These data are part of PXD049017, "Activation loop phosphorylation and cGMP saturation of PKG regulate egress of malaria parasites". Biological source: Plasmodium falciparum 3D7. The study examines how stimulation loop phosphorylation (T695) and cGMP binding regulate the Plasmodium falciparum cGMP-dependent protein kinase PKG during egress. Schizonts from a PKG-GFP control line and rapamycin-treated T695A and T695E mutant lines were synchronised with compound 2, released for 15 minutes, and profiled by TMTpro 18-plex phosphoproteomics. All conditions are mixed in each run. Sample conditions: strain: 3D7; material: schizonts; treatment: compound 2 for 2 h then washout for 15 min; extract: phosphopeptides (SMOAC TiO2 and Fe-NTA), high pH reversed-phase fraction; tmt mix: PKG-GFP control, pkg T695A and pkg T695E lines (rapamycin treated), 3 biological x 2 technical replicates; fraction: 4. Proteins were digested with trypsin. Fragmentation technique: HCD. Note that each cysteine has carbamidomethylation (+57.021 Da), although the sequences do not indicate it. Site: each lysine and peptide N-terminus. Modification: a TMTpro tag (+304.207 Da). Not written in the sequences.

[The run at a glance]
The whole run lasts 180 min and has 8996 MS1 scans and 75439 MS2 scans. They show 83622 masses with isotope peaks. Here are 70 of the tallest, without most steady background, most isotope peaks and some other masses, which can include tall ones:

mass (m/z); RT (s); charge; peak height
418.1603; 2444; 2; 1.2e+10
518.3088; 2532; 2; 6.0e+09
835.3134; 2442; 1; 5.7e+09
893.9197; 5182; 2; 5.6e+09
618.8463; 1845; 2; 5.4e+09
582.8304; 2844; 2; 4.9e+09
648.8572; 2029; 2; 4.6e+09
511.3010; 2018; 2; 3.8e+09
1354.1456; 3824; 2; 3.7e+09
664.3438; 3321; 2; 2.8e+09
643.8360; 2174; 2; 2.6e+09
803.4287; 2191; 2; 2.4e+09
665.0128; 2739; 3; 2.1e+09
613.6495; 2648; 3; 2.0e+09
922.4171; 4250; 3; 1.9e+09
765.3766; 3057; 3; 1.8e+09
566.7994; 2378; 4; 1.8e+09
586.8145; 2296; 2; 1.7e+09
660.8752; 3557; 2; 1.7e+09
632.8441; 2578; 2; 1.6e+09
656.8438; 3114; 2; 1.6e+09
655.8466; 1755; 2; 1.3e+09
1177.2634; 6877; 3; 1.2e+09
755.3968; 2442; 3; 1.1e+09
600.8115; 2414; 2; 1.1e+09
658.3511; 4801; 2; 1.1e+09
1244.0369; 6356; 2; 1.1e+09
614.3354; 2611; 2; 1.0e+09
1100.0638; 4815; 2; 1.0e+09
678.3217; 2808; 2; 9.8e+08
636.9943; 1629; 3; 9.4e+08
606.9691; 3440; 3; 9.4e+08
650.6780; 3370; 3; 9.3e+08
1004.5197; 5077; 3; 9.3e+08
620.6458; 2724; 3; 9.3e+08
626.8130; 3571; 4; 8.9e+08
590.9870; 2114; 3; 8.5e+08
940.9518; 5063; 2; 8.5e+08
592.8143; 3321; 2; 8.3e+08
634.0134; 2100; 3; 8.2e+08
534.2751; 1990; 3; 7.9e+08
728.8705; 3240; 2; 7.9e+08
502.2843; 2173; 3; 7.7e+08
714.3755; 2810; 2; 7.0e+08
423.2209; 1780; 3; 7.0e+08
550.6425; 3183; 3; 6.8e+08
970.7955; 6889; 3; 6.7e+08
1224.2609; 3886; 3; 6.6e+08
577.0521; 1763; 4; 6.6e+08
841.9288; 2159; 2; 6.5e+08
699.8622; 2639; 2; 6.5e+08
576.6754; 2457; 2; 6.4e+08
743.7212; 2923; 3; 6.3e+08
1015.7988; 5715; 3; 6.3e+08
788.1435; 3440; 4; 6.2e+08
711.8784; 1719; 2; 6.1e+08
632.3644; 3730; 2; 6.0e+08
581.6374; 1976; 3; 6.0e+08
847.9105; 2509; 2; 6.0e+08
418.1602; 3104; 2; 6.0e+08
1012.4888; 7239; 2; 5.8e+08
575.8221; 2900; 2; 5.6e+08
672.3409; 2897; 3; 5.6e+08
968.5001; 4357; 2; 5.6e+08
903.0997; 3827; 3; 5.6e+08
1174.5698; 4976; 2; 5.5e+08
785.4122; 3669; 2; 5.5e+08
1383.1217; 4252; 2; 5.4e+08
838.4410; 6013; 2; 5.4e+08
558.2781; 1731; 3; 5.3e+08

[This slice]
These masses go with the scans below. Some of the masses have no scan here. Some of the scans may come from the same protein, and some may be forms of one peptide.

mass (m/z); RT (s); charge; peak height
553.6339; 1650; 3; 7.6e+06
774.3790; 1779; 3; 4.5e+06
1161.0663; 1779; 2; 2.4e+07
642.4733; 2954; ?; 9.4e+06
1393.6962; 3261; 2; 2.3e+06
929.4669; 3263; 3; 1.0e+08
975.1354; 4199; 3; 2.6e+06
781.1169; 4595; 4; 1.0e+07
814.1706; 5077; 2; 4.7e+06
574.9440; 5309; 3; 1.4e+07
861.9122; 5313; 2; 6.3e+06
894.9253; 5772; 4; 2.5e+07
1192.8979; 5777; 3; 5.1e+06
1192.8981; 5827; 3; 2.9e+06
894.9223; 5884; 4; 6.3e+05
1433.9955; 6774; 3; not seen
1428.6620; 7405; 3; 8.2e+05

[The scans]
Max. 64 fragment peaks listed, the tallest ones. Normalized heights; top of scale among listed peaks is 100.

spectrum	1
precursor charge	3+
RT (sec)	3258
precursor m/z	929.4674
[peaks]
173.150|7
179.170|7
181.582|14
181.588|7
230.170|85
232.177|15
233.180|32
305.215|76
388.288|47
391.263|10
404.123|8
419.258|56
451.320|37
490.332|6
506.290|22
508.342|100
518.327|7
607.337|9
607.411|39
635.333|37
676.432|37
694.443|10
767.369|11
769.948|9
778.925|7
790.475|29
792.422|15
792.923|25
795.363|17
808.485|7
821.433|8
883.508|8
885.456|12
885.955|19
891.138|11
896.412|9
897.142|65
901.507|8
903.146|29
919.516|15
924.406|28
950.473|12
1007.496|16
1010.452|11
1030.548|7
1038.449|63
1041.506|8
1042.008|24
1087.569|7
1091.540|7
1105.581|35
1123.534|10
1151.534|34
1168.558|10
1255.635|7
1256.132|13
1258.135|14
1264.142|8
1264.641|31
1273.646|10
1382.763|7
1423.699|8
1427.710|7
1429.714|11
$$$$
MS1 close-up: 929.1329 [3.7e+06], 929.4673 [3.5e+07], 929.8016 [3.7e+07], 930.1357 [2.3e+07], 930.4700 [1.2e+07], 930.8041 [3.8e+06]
Matched peaks: 305.215 -> whole tag, 391.263 -> a1, 404.123 -> internal CEN, 419.258 -> b1, 451.320 -> y1, 490.332 -> y2-H2O, 506.290 -> b2, 508.342 -> y2, 607.337 -> a3, 607.411 -> y3, 635.333 -> b3, 676.432 -> y4-H3PO4, 767.369 -> a4, 790.475 -> y5-H3PO4, 792.422 -> b8(2+), 792.923 -> b8(2+) M+1, 795.363 -> b4, 885.456 -> b10(2+), 885.955 -> b10(2+) M+1, 896.412 -> a5, 919.516 -> y6-H3PO4, 924.406 -> b5, 1010.452 -> a6, 1038.449 -> b6, 1041.506 -> b13-H3PO4(2+), 1105.581 -> y8-H3PO4, 1123.534 -> a7, 1151.534 -> b7
Leading candidate: NSECENIKGEENS(ph)VGK [0.99]

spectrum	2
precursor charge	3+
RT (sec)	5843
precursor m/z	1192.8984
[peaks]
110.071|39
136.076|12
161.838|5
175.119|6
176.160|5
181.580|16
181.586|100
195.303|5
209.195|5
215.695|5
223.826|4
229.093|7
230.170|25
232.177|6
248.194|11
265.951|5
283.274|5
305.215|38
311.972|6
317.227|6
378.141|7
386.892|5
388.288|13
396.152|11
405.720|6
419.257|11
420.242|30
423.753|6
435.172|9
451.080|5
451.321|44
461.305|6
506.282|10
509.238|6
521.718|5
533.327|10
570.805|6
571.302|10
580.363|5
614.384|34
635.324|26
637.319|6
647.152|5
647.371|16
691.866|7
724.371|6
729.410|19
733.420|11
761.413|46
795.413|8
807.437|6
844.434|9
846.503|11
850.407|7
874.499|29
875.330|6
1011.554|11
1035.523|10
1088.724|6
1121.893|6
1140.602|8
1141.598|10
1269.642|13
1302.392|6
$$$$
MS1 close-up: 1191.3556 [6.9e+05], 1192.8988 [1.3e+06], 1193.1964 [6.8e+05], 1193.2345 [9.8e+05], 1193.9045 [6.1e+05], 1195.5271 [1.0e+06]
Matched peaks: 110.071 -> immonium H, 136.076 -> immonium Y, 229.093 -> internal NN, 305.215 -> whole tag, 378.141 -> internal HEE-H2O, 396.152 -> internal HEE, 420.242 -> b1, 451.321 -> y1, 506.282 -> b6(2+), 509.238 -> internal IHEE, 533.327 -> b2, 570.805 -> b7(2+), 614.384 -> y2, 635.324 -> b8(2+), 647.371 -> b3, 691.866 -> b9(2+), 729.410 -> y3, 733.420 -> a4, 761.413 -> b4, 844.434 -> y4, 846.503 -> a5, 874.499 -> b5, 1011.554 -> b6, 1140.602 -> b7, 1141.598 -> b7 M+1, 1269.642 -> b8
Leading candidate: DINNIHEEIHS(ph)NNVESFENLDDYK [0.55]; DINNIHEEIHSNNVES(ph)FENLDDYK [0.40]
Same sequence; the site is what is uncertain.

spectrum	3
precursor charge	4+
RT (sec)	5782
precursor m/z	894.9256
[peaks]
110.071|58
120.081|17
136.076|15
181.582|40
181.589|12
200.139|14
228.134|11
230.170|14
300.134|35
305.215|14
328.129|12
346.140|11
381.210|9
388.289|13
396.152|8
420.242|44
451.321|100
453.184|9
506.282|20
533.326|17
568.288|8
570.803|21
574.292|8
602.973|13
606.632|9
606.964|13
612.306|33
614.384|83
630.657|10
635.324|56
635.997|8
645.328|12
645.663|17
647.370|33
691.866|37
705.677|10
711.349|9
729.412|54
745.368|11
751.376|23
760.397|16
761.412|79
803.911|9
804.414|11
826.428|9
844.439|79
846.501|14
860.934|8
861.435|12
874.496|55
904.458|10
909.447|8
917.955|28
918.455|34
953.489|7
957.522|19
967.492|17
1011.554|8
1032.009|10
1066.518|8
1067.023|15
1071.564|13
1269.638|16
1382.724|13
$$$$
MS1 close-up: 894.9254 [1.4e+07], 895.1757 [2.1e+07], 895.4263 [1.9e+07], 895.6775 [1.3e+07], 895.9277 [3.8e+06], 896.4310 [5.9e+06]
Matched peaks: 110.071 -> immonium H, 120.081 -> immonium F, 136.076 -> immonium Y, 200.139 -> internal IN-CO, 228.134 -> internal IN, 305.215 -> whole tag, 396.152 -> internal HEE, 420.242 -> b1, 451.321 -> y1, 453.184 -> internal HSNN, 506.282 -> b6(2+), 533.326 -> b2, 570.803 -> b7(2+), 574.292 -> b12(3+), 612.306 -> b13(3+), 614.384 -> y2, 635.324 -> b8(2+), 645.328 -> b14(3+), 645.663 -> b14(3+) M+1, 647.370 -> b3, 691.866 -> b9(2+), 729.412 -> y3, 760.397 -> b10(2+), 761.412 -> b4, 803.911 -> b11(2+), 804.414 -> b11(2+) M+1, 826.428 -> y4-H2O, 844.439 -> y4, 846.501 -> a5, 860.934 -> b12(2+), 861.435 -> b12(2+) M+1, 874.496 -> b5, 909.447 -> b13-NH3(2+), 917.955 -> b13(2+), 918.455 -> b13(2+) M+1, 957.522 -> y5, 967.492 -> b14(2+), 1011.554 -> b6, 1032.009 -> b15(2+), 1066.518 -> b16-H3PO4(2+), 1067.023 -> b16-H3PO4(2+) M+1, 1071.564 -> y6, 1269.638 -> b8, 1382.724 -> b9
Leading candidate: DINNIHEEIHSNNVES(ph)FENLDDYK [0.99]

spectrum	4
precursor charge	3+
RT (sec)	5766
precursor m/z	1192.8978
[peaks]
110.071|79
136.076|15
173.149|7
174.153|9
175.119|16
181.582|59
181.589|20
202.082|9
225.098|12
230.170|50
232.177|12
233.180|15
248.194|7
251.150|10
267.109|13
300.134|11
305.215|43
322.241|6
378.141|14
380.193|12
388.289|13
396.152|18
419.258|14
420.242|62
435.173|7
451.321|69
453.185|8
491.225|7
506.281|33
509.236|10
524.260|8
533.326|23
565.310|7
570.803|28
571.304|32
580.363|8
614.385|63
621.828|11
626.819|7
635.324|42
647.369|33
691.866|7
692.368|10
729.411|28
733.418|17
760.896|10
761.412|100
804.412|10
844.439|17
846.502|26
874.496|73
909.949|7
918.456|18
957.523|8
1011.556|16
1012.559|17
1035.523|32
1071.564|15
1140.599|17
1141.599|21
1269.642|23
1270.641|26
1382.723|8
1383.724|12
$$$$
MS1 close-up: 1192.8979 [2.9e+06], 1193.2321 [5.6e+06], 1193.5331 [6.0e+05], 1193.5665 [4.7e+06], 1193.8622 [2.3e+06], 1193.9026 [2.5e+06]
The same neutral mass as scan 3, at another charge and at about the same time. A modification may sit on another residue here, which would move the fragments between the two sites. Recurring here: scan 3's b9, b9(2+), y1, y2, y3, y4, y5 and y6.
Matched peaks: 110.071 -> immonium H, 136.076 -> immonium Y, 251.150 -> internal IH, 267.109 -> internal HE, 305.215 -> whole tag, 378.141 -> internal HEE-H2O, 380.193 -> internal IHE, 396.152 -> internal HEE, 420.242 -> b1, 451.321 -> y1, 506.281 -> b6(2+), 509.236 -> internal IHEE, 533.326 -> b2, 570.803 -> b7(2+), 571.304 -> b7(2+) M+1, 614.385 -> y2, 635.324 -> b8(2+), 647.369 -> b3, 691.866 -> b9(2+), 692.368 -> b9(2+) M+1, 729.411 -> y3, 733.418 -> a4, 761.412 -> b4, 844.439 -> y4, 846.502 -> a5, 874.496 -> b5, 957.523 -> y5, 1011.556 -> b6, 1012.559 -> b6 M+1, 1071.564 -> y6, 1140.599 -> b7, 1141.599 -> b7 M+1, 1269.642 -> b8, 1270.641 -> b8 M+1, 1382.723 -> b9, 1383.724 -> b9 M+1
Leading candidate: DINNIHEEIHS(ph)NNVESFENLDDYK [0.65]; DINNIHEEIHSNNVES(ph)FENLDDYK [0.35]
Same sequence; the site is what is uncertain.

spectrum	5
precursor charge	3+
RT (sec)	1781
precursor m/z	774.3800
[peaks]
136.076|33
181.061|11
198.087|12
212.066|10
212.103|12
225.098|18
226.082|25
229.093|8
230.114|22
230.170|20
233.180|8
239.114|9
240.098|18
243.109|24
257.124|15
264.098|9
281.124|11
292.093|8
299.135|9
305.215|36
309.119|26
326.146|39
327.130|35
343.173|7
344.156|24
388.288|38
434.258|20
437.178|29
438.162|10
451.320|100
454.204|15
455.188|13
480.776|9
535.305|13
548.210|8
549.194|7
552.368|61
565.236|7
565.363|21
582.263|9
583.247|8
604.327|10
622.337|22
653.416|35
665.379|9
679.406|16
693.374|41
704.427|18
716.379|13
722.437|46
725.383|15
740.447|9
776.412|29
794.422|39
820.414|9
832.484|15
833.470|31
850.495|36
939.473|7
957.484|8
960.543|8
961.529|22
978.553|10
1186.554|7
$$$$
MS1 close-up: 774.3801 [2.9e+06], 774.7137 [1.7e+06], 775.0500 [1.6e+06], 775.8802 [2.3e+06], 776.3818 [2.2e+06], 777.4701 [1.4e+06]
Matched peaks: 136.076 -> immonium Y, 305.215 -> whole tag, 434.258 -> b1, 451.320 -> y1, 535.305 -> b2, 565.363 -> y2, 604.327 -> b3-H2O, 622.337 -> b3, 665.379 -> a4, 679.406 -> y3, 693.374 -> b4, 776.412 -> b5-H2O, 794.422 -> b5, 939.473 -> b6-H2O, 957.484 -> b6, 1186.554 -> b8
Leading candidate: ETSATYNDNNNNNNK [0.99]

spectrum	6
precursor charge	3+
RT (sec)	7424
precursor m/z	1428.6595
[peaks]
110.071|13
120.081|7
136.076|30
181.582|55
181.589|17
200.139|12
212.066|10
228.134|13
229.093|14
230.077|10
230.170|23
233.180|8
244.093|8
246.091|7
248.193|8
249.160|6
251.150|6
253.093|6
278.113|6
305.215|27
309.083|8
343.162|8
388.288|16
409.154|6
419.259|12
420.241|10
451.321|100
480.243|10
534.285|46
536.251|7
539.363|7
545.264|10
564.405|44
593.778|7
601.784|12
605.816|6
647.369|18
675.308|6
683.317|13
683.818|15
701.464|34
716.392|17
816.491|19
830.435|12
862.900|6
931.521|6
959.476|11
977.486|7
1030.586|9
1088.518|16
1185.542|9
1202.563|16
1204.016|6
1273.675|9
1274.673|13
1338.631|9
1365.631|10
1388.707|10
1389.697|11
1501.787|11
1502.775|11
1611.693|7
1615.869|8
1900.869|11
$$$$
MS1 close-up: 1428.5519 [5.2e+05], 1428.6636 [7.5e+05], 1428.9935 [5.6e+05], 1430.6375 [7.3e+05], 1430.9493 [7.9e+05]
Matched peaks: 110.071 -> immonium H, 136.076 -> immonium Y, 200.139 -> internal NI-CO, 228.134 -> internal NI, 229.093 -> internal NN, 230.077 -> internal DN, 244.093 -> internal NE, 246.091 -> internal MN, 251.150 -> internal HL, 253.093 -> internal DH, 278.113 -> internal NY, 305.215 -> whole tag, 343.162 -> internal IDN, 409.154 -> internal NYM, 419.259 -> b1, 451.321 -> y1, 534.285 -> b2, 564.405 -> y2, 647.369 -> b3, 701.464 -> y3, 716.392 -> b4-H3PO4, 816.491 -> y4, 830.435 -> b5-H3PO4, 931.521 -> y5, 959.476 -> b6-H3PO4, 1030.586 -> y6, 1088.518 -> b7-H3PO4, 1202.563 -> b8-H3PO4, 1273.675 -> y8, 1274.673 -> y8 M+1, 1365.631 -> b9-H3PO4, 1388.707 -> y9, 1501.787 -> y10
Leading candidate: NDLS(ph)NEENYMNIYDNNNNIIIDNEVDDHLK picked at isotope +1 [0.99]

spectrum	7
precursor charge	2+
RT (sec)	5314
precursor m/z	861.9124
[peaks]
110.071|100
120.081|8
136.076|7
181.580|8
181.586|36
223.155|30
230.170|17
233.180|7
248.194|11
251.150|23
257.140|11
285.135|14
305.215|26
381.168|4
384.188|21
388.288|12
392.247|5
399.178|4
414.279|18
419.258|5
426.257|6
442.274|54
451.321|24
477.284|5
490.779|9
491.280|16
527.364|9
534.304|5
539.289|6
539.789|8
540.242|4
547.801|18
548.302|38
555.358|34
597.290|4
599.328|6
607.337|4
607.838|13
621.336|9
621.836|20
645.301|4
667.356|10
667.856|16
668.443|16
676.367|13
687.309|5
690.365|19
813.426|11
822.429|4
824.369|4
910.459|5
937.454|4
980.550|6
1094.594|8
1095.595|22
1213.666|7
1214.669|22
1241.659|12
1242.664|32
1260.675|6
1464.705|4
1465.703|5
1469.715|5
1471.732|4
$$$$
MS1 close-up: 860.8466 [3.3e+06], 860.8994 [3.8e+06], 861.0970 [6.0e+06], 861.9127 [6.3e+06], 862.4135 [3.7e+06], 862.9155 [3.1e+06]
Matched peaks: 110.071 -> immonium H, 120.081 -> immonium F, 305.215 -> whole tag, 384.188 -> y3, 399.178 -> internal NFH, 414.279 -> a1, 426.257 -> b5-H3PO4(2+), 442.274 -> b1, 490.779 -> b6-H3PO4(2+), 527.364 -> a2, 547.801 -> b7-H3PO4(2+), 555.358 -> b2, 621.336 -> b8-H3PO4(2+), 645.301 -> y5, 668.443 -> b3, 980.550 -> b6-H3PO4, 1094.594 -> b7-H3PO4, 1241.659 -> b8-H3PO4
Leading candidate: HILS(ph)NENFHID [0.99]

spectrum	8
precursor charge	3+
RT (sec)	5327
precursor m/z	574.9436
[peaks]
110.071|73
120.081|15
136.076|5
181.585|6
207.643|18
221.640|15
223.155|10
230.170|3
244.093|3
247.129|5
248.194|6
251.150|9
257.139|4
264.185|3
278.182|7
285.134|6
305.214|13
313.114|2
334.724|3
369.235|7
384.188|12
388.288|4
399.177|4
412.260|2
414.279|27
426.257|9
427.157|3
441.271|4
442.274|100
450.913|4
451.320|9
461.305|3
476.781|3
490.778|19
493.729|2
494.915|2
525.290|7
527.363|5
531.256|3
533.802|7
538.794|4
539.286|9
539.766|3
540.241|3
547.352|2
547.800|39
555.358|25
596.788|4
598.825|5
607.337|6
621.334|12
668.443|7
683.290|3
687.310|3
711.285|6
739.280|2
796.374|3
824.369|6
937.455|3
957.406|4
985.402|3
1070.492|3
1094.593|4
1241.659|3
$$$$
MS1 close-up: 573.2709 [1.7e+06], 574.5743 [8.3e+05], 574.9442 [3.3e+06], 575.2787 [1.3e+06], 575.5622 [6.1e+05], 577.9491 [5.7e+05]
The same neutral mass as scan 7, in a different charge state and at about the same time. The peaks in common include scan 7's b1, b2, b3 and y3.
Matched peaks: 110.071 -> immonium H, 120.081 -> immonium F, 221.640 -> b1(2+), 223.155 -> internal HI-CO, 244.093 -> internal NE, 247.129 -> y2, 251.150 -> internal HI, 257.139 -> internal FH-CO, 278.182 -> b2(2+), 285.134 -> internal FH, 305.214 -> whole tag, 334.724 -> b3(2+), 369.235 -> b4-H3PO4(2+), 384.188 -> y3, 399.177 -> internal NFH, 414.279 -> a1, 426.257 -> b5-H3PO4(2+), 442.274 -> b1, 490.778 -> b6-H3PO4(2+), 527.363 -> a2, 531.256 -> y4, 539.766 -> b6(2+), 547.800 -> b7-H3PO4(2+), 555.358 -> b2, 596.788 -> b7(2+), 621.334 -> b8-H3PO4(2+), 668.443 -> b3, 957.406 -> y8-H3PO4, 1070.492 -> y9-H3PO4, 1094.593 -> b7-H3PO4, 1241.659 -> b8-H3PO4
Leading candidate: HILS(ph)NENFHID [0.99]

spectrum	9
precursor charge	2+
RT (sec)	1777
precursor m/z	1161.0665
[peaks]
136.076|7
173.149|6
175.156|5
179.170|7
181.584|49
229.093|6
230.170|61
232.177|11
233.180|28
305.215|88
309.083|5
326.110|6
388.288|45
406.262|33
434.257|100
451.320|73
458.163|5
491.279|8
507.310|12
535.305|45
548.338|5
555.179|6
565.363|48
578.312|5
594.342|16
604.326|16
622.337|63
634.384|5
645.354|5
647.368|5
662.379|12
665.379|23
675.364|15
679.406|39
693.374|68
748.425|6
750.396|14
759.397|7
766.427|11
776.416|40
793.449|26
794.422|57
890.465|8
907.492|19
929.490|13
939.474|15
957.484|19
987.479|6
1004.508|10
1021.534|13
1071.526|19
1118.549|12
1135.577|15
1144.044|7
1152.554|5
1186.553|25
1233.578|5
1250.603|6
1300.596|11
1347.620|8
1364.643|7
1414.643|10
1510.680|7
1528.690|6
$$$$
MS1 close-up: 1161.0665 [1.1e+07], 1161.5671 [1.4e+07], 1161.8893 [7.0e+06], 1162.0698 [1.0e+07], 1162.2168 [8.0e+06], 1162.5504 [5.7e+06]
The same neutral mass as scan 5, at another charge and at about the same time. Shared peaks include that scan's b3, b4, b5, b6, b8, y1, y2 and y3.
Matched peaks: 136.076 -> immonium Y, 229.093 -> internal NN, 305.215 -> whole tag, 406.262 -> a1, 434.257 -> b1, 451.320 -> y1, 458.163 -> internal NDNN, 507.310 -> a2, 535.305 -> b2, 548.338 -> y2-NH3, 565.363 -> y2, 594.342 -> a3, 604.326 -> b3-H2O, 622.337 -> b3, 662.379 -> y3-NH3, 665.379 -> a4, 675.364 -> b4-H2O, 679.406 -> y3, 693.374 -> b4, 766.427 -> a5, 776.416 -> b5-H2O, 793.449 -> y4, 794.422 -> b5, 890.465 -> y5-NH3, 907.492 -> y5, 929.490 -> a6, 939.474 -> b6-H2O, 957.484 -> b6, 1004.508 -> y6-NH3, 1021.534 -> y6, 1071.526 -> b7, 1118.549 -> y7-NH3, 1135.577 -> y7, 1152.554 -> precursor-NH3(2+), 1186.553 -> b8, 1233.578 -> y8-NH3, 1250.603 -> y8, 1300.596 -> b9, 1347.620 -> y9-NH3, 1364.643 -> y9, 1414.643 -> b10, 1510.680 -> b11-H2O, 1528.690 -> b11
Leading candidate: ETSATYNDNNNNNNK [0.99]

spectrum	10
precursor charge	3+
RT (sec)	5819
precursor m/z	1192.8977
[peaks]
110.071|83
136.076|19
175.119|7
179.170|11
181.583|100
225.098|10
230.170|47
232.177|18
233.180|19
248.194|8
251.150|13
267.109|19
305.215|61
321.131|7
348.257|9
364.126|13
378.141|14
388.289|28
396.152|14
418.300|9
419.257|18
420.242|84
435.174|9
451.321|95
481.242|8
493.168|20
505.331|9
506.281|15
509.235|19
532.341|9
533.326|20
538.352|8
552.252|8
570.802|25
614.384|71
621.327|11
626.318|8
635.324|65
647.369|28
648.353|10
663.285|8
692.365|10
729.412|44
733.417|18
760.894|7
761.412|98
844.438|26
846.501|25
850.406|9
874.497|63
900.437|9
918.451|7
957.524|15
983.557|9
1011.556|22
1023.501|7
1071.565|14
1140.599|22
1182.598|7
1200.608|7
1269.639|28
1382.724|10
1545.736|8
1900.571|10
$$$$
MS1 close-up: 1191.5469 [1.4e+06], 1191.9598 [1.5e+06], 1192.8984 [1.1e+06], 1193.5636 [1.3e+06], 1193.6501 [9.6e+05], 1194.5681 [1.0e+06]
The same neutral mass as scan 3, in a different charge state. A modification may sit on another residue here, which would move the fragments between the two sites. Shared peaks include scan 3's b8(2+), b9, y1, y2, y3, y4, y5 and y6.
Matched peaks: 110.071 -> immonium H, 136.076 -> immonium Y, 251.150 -> internal IH, 267.109 -> internal HE, 305.215 -> whole tag, 378.141 -> internal HEE-H2O, 396.152 -> internal HEE, 420.242 -> b1, 451.321 -> y1, 505.331 -> a2, 506.281 -> b6(2+), 509.235 -> internal IHEE, 533.326 -> b2, 570.802 -> b7(2+), 614.384 -> y2, 626.318 -> b8-H2O(2+), 635.324 -> b8(2+), 647.369 -> b3, 729.412 -> y3, 733.417 -> a4, 761.412 -> b4, 844.438 -> y4, 846.501 -> a5, 874.497 -> b5, 957.524 -> y5, 983.557 -> a6, 1011.556 -> b6, 1071.565 -> y6, 1140.599 -> b7, 1182.598 -> y7-H2O, 1200.608 -> y7, 1269.639 -> b8, 1382.724 -> b9, 1545.736 -> y10-H2O
Leading candidate: DINNIHEEIHS(ph)NNVESFENLDDYK [0.60]; DINNIHEEIHSNNVES(ph)FENLDDYK [0.35]
Same sequence; the site is what is uncertain.

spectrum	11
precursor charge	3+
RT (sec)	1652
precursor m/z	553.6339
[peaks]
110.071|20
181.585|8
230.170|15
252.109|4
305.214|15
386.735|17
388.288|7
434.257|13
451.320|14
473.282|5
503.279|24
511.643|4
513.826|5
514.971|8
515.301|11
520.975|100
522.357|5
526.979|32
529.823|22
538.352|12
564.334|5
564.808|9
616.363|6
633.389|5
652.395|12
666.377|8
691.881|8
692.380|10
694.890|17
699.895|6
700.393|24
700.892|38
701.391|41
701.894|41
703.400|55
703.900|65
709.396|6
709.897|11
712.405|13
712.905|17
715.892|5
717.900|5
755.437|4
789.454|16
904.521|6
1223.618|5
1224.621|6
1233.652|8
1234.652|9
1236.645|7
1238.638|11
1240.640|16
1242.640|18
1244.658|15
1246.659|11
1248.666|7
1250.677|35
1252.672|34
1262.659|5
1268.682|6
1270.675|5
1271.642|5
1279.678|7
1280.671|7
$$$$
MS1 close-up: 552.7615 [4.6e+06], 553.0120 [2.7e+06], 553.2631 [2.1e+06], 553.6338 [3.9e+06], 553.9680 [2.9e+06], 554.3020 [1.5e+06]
Matched peaks: 110.071 -> immonium H, 305.214 -> whole tag, 386.735 -> b4-H3PO4(2+), 434.257 -> b1, 451.320 -> y1, 473.282 -> y5(2+), 503.279 -> b2-H3PO4, 520.975 -> precursor-H3PO4(3+), 529.823 -> y6(2+), 538.352 -> y2, 564.334 -> y7-H3PO4(2+), 616.363 -> b3-H3PO4, 652.395 -> y3, 789.454 -> y4
Leading candidate: ES(ph)IRHNSK [0.99]

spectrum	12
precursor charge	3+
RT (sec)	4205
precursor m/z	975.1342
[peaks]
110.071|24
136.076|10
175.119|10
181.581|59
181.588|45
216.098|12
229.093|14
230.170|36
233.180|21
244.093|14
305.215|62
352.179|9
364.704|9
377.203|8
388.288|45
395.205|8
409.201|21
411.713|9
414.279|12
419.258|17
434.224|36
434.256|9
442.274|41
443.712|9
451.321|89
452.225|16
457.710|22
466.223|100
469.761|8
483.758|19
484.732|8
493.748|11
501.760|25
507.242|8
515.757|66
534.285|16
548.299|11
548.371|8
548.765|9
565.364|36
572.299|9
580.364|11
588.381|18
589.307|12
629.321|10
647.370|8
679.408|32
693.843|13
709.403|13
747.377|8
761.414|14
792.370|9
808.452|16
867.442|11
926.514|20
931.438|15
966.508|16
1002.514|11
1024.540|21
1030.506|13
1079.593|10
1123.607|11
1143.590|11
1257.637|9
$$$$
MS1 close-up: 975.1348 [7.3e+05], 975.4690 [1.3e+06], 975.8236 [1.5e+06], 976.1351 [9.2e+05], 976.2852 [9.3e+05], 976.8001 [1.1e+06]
Matched peaks: 110.071 -> immonium H, 216.098 -> internal TN, 229.093 -> internal NN, 244.093 -> internal NE, 305.215 -> whole tag, 352.179 -> b3(2+), 409.201 -> b4(2+), 414.279 -> a1, 442.274 -> b1, 451.321 -> y1, 457.710 -> b5-NH3(2+), 466.223 -> b5(2+), 507.242 -> b6-NH3(2+), 515.757 -> b6(2+), 565.364 -> y2, 572.299 -> b7(2+), 589.307 -> b2, 629.321 -> b8(2+), 679.408 -> y3, 693.843 -> b9(2+), 808.452 -> y4, 867.442 -> b5-CH4SO, 931.438 -> b5, 966.508 -> b6-CH4SO, 1002.514 -> a6, 1024.540 -> y6-H3PO4, 1030.506 -> b6, 1079.593 -> b7-CH4SO, 1123.607 -> y7-H3PO4, 1143.590 -> b7, 1257.637 -> b8
Leading candidate: HM(ox)NNNVINETTNVS(ph)FENNK [0.98]

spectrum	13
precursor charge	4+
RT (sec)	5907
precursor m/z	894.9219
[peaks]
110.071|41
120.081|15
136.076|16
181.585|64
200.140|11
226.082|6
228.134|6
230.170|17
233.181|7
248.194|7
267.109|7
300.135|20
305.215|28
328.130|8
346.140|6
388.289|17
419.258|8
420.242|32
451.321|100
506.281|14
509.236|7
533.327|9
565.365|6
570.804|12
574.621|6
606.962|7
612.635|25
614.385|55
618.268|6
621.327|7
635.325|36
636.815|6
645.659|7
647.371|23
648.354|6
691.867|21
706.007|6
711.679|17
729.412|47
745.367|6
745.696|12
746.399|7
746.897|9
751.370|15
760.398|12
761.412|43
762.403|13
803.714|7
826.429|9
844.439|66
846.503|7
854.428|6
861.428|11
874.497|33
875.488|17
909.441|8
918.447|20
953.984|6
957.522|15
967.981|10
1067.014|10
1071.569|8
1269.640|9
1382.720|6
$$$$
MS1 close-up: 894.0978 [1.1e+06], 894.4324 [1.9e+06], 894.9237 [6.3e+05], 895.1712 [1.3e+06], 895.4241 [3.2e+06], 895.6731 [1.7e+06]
Matched peaks: 110.071 -> immonium H, 120.081 -> immonium F, 136.076 -> immonium Y, 200.140 -> internal IN-CO, 228.134 -> internal IN, 267.109 -> internal HE, 305.215 -> whole tag, 420.242 -> b1, 451.321 -> y1, 506.281 -> b6(2+), 509.236 -> internal IHEE, 533.327 -> b2, 570.804 -> b7(2+), 614.385 -> y2, 635.325 -> b8(2+), 647.371 -> b3, 691.867 -> b9(2+), 729.412 -> y3, 760.398 -> b10(2+), 761.412 -> b4, 826.429 -> y4-H2O, 844.439 -> y4, 846.503 -> a5, 874.497 -> b5, 957.522 -> y5, 1071.569 -> y6, 1269.640 -> b8, 1382.720 -> b9
Leading candidate: DINNIHEEIHS(ph)NNVESFENLDDYK [0.50]; DINNIHEEIHSNNVES(ph)FENLDDYK [0.50]
Same sequence; the site is what is uncertain.

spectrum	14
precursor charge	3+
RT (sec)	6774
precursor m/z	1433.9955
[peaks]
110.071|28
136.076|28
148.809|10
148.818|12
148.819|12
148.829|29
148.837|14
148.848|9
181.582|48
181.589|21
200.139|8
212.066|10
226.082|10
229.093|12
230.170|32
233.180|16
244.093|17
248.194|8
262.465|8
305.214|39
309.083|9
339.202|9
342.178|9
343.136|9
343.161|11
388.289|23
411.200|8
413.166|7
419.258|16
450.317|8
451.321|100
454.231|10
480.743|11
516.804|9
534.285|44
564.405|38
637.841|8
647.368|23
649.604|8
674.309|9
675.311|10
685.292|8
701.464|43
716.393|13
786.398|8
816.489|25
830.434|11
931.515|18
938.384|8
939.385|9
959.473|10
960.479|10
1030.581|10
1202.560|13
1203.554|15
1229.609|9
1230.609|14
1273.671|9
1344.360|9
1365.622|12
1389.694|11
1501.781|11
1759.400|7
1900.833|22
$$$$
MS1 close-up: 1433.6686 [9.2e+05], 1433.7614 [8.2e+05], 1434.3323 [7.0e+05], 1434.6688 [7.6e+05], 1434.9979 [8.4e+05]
Matched peaks: 110.071 -> immonium H, 136.076 -> immonium Y, 226.082 -> internal NE-H2O, 229.093 -> internal NN, 244.093 -> internal NE, 305.214 -> whole tag, 342.178 -> internal NNI, 343.136 -> internal NNN, 343.161 -> internal IDN, 419.258 -> b1, 451.321 -> y1, 534.285 -> b2, 564.405 -> y2, 647.368 -> b3, 701.464 -> y3, 716.393 -> b4-H3PO4, 816.489 -> y4, 830.434 -> b5-H3PO4, 931.515 -> y5, 959.473 -> b6-H3PO4, 960.479 -> b6-H3PO4 M+1, 1030.581 -> y6, 1202.560 -> b8-H3PO4, 1203.554 -> b8-H3PO4 M+1, 1273.671 -> y8, 1365.622 -> b9-H3PO4, 1501.781 -> y10
Leading candidate: NDLS(ph)NEENYM(ox)NIYDNNNNIIIDNEVDDHLK picked at isotope +1 [0.80]

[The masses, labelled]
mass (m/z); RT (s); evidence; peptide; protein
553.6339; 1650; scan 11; ES(ph)IRHNSK; SANT domain-containing protein (Q8I5G5)
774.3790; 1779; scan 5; ETSATYNDNNNNNNK; Intimal thickness related receptor IRP domain-containing protein (Q8IKB5)
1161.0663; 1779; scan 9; ETSATYNDNNNNNNK; Intimal thickness related receptor IRP domain-containing protein (Q8IKB5)
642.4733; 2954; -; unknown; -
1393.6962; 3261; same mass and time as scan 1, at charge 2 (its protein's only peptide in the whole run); NSECENIKGEENS(ph)VGK; Eukaryotic translation initiation factor 2A (Q8IL87) (rests on one peptide)
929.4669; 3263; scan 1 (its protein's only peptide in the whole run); NSECENIKGEENS(ph)VGK; Eukaryotic translation initiation factor 2A (Q8IL87) (rests on one peptide)
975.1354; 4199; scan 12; HM(ox)NNNVINETTNVS(ph)FENNK; SANT domain-containing protein (Q8I5G5)
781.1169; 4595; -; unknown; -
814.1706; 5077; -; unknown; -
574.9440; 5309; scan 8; HILS(ph)NENFHID; Intimal thickness related receptor IRP domain-containing protein (Q8IKB5)
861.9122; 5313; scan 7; HILS(ph)NENFHID; Intimal thickness related receptor IRP domain-containing protein (Q8IKB5)
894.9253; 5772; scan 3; DINNIHEEIHSNNVES(ph)FENLDDYK; SANT domain-containing protein (Q8I5G5)
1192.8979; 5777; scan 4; DINNIHEEIHS(ph)NNVESFENLDDYK (site uncertain); SANT domain-containing protein (Q8I5G5)
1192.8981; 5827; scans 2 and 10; DINNIHEEIHS(ph)NNVESFENLDDYK (site uncertain); SANT domain-containing protein (Q8I5G5)
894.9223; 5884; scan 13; DINNIHEEIHS(ph)NNVESFENLDDYK (site uncertain); SANT domain-containing protein (Q8I5G5)
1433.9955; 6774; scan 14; NDLS(ph)NEENYM(ox)NIYDNNNNIIIDNEVDDHLK picked at isotope +1 (uncertain); SANT domain-containing protein (Q8I5G5), if the peptide is right
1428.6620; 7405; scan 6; NDLS(ph)NEENYMNIYDNNNNIIIDNEVDDHLK picked at isotope +1; SANT domain-containing protein (Q8I5G5)

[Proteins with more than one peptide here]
- Scans 2, 3, 4, 6, 10, 11, 12 and 13: 4 peptides of SANT domain-containing protein (PF3D7_1225200, Q8I5G5). These scans cover residues 28-57, 118-141, 213-231 and 783-790 of its 1187 residues. Scan 14 may belong here too.
- Scans 5, 7, 8 and 9: 2 peptides of Intimal thickness related receptor IRP domain-containing protein (PF3D7_1472300, Q8IKB5). These scans cover residues 129-143 and 525-535 of its 535 residues.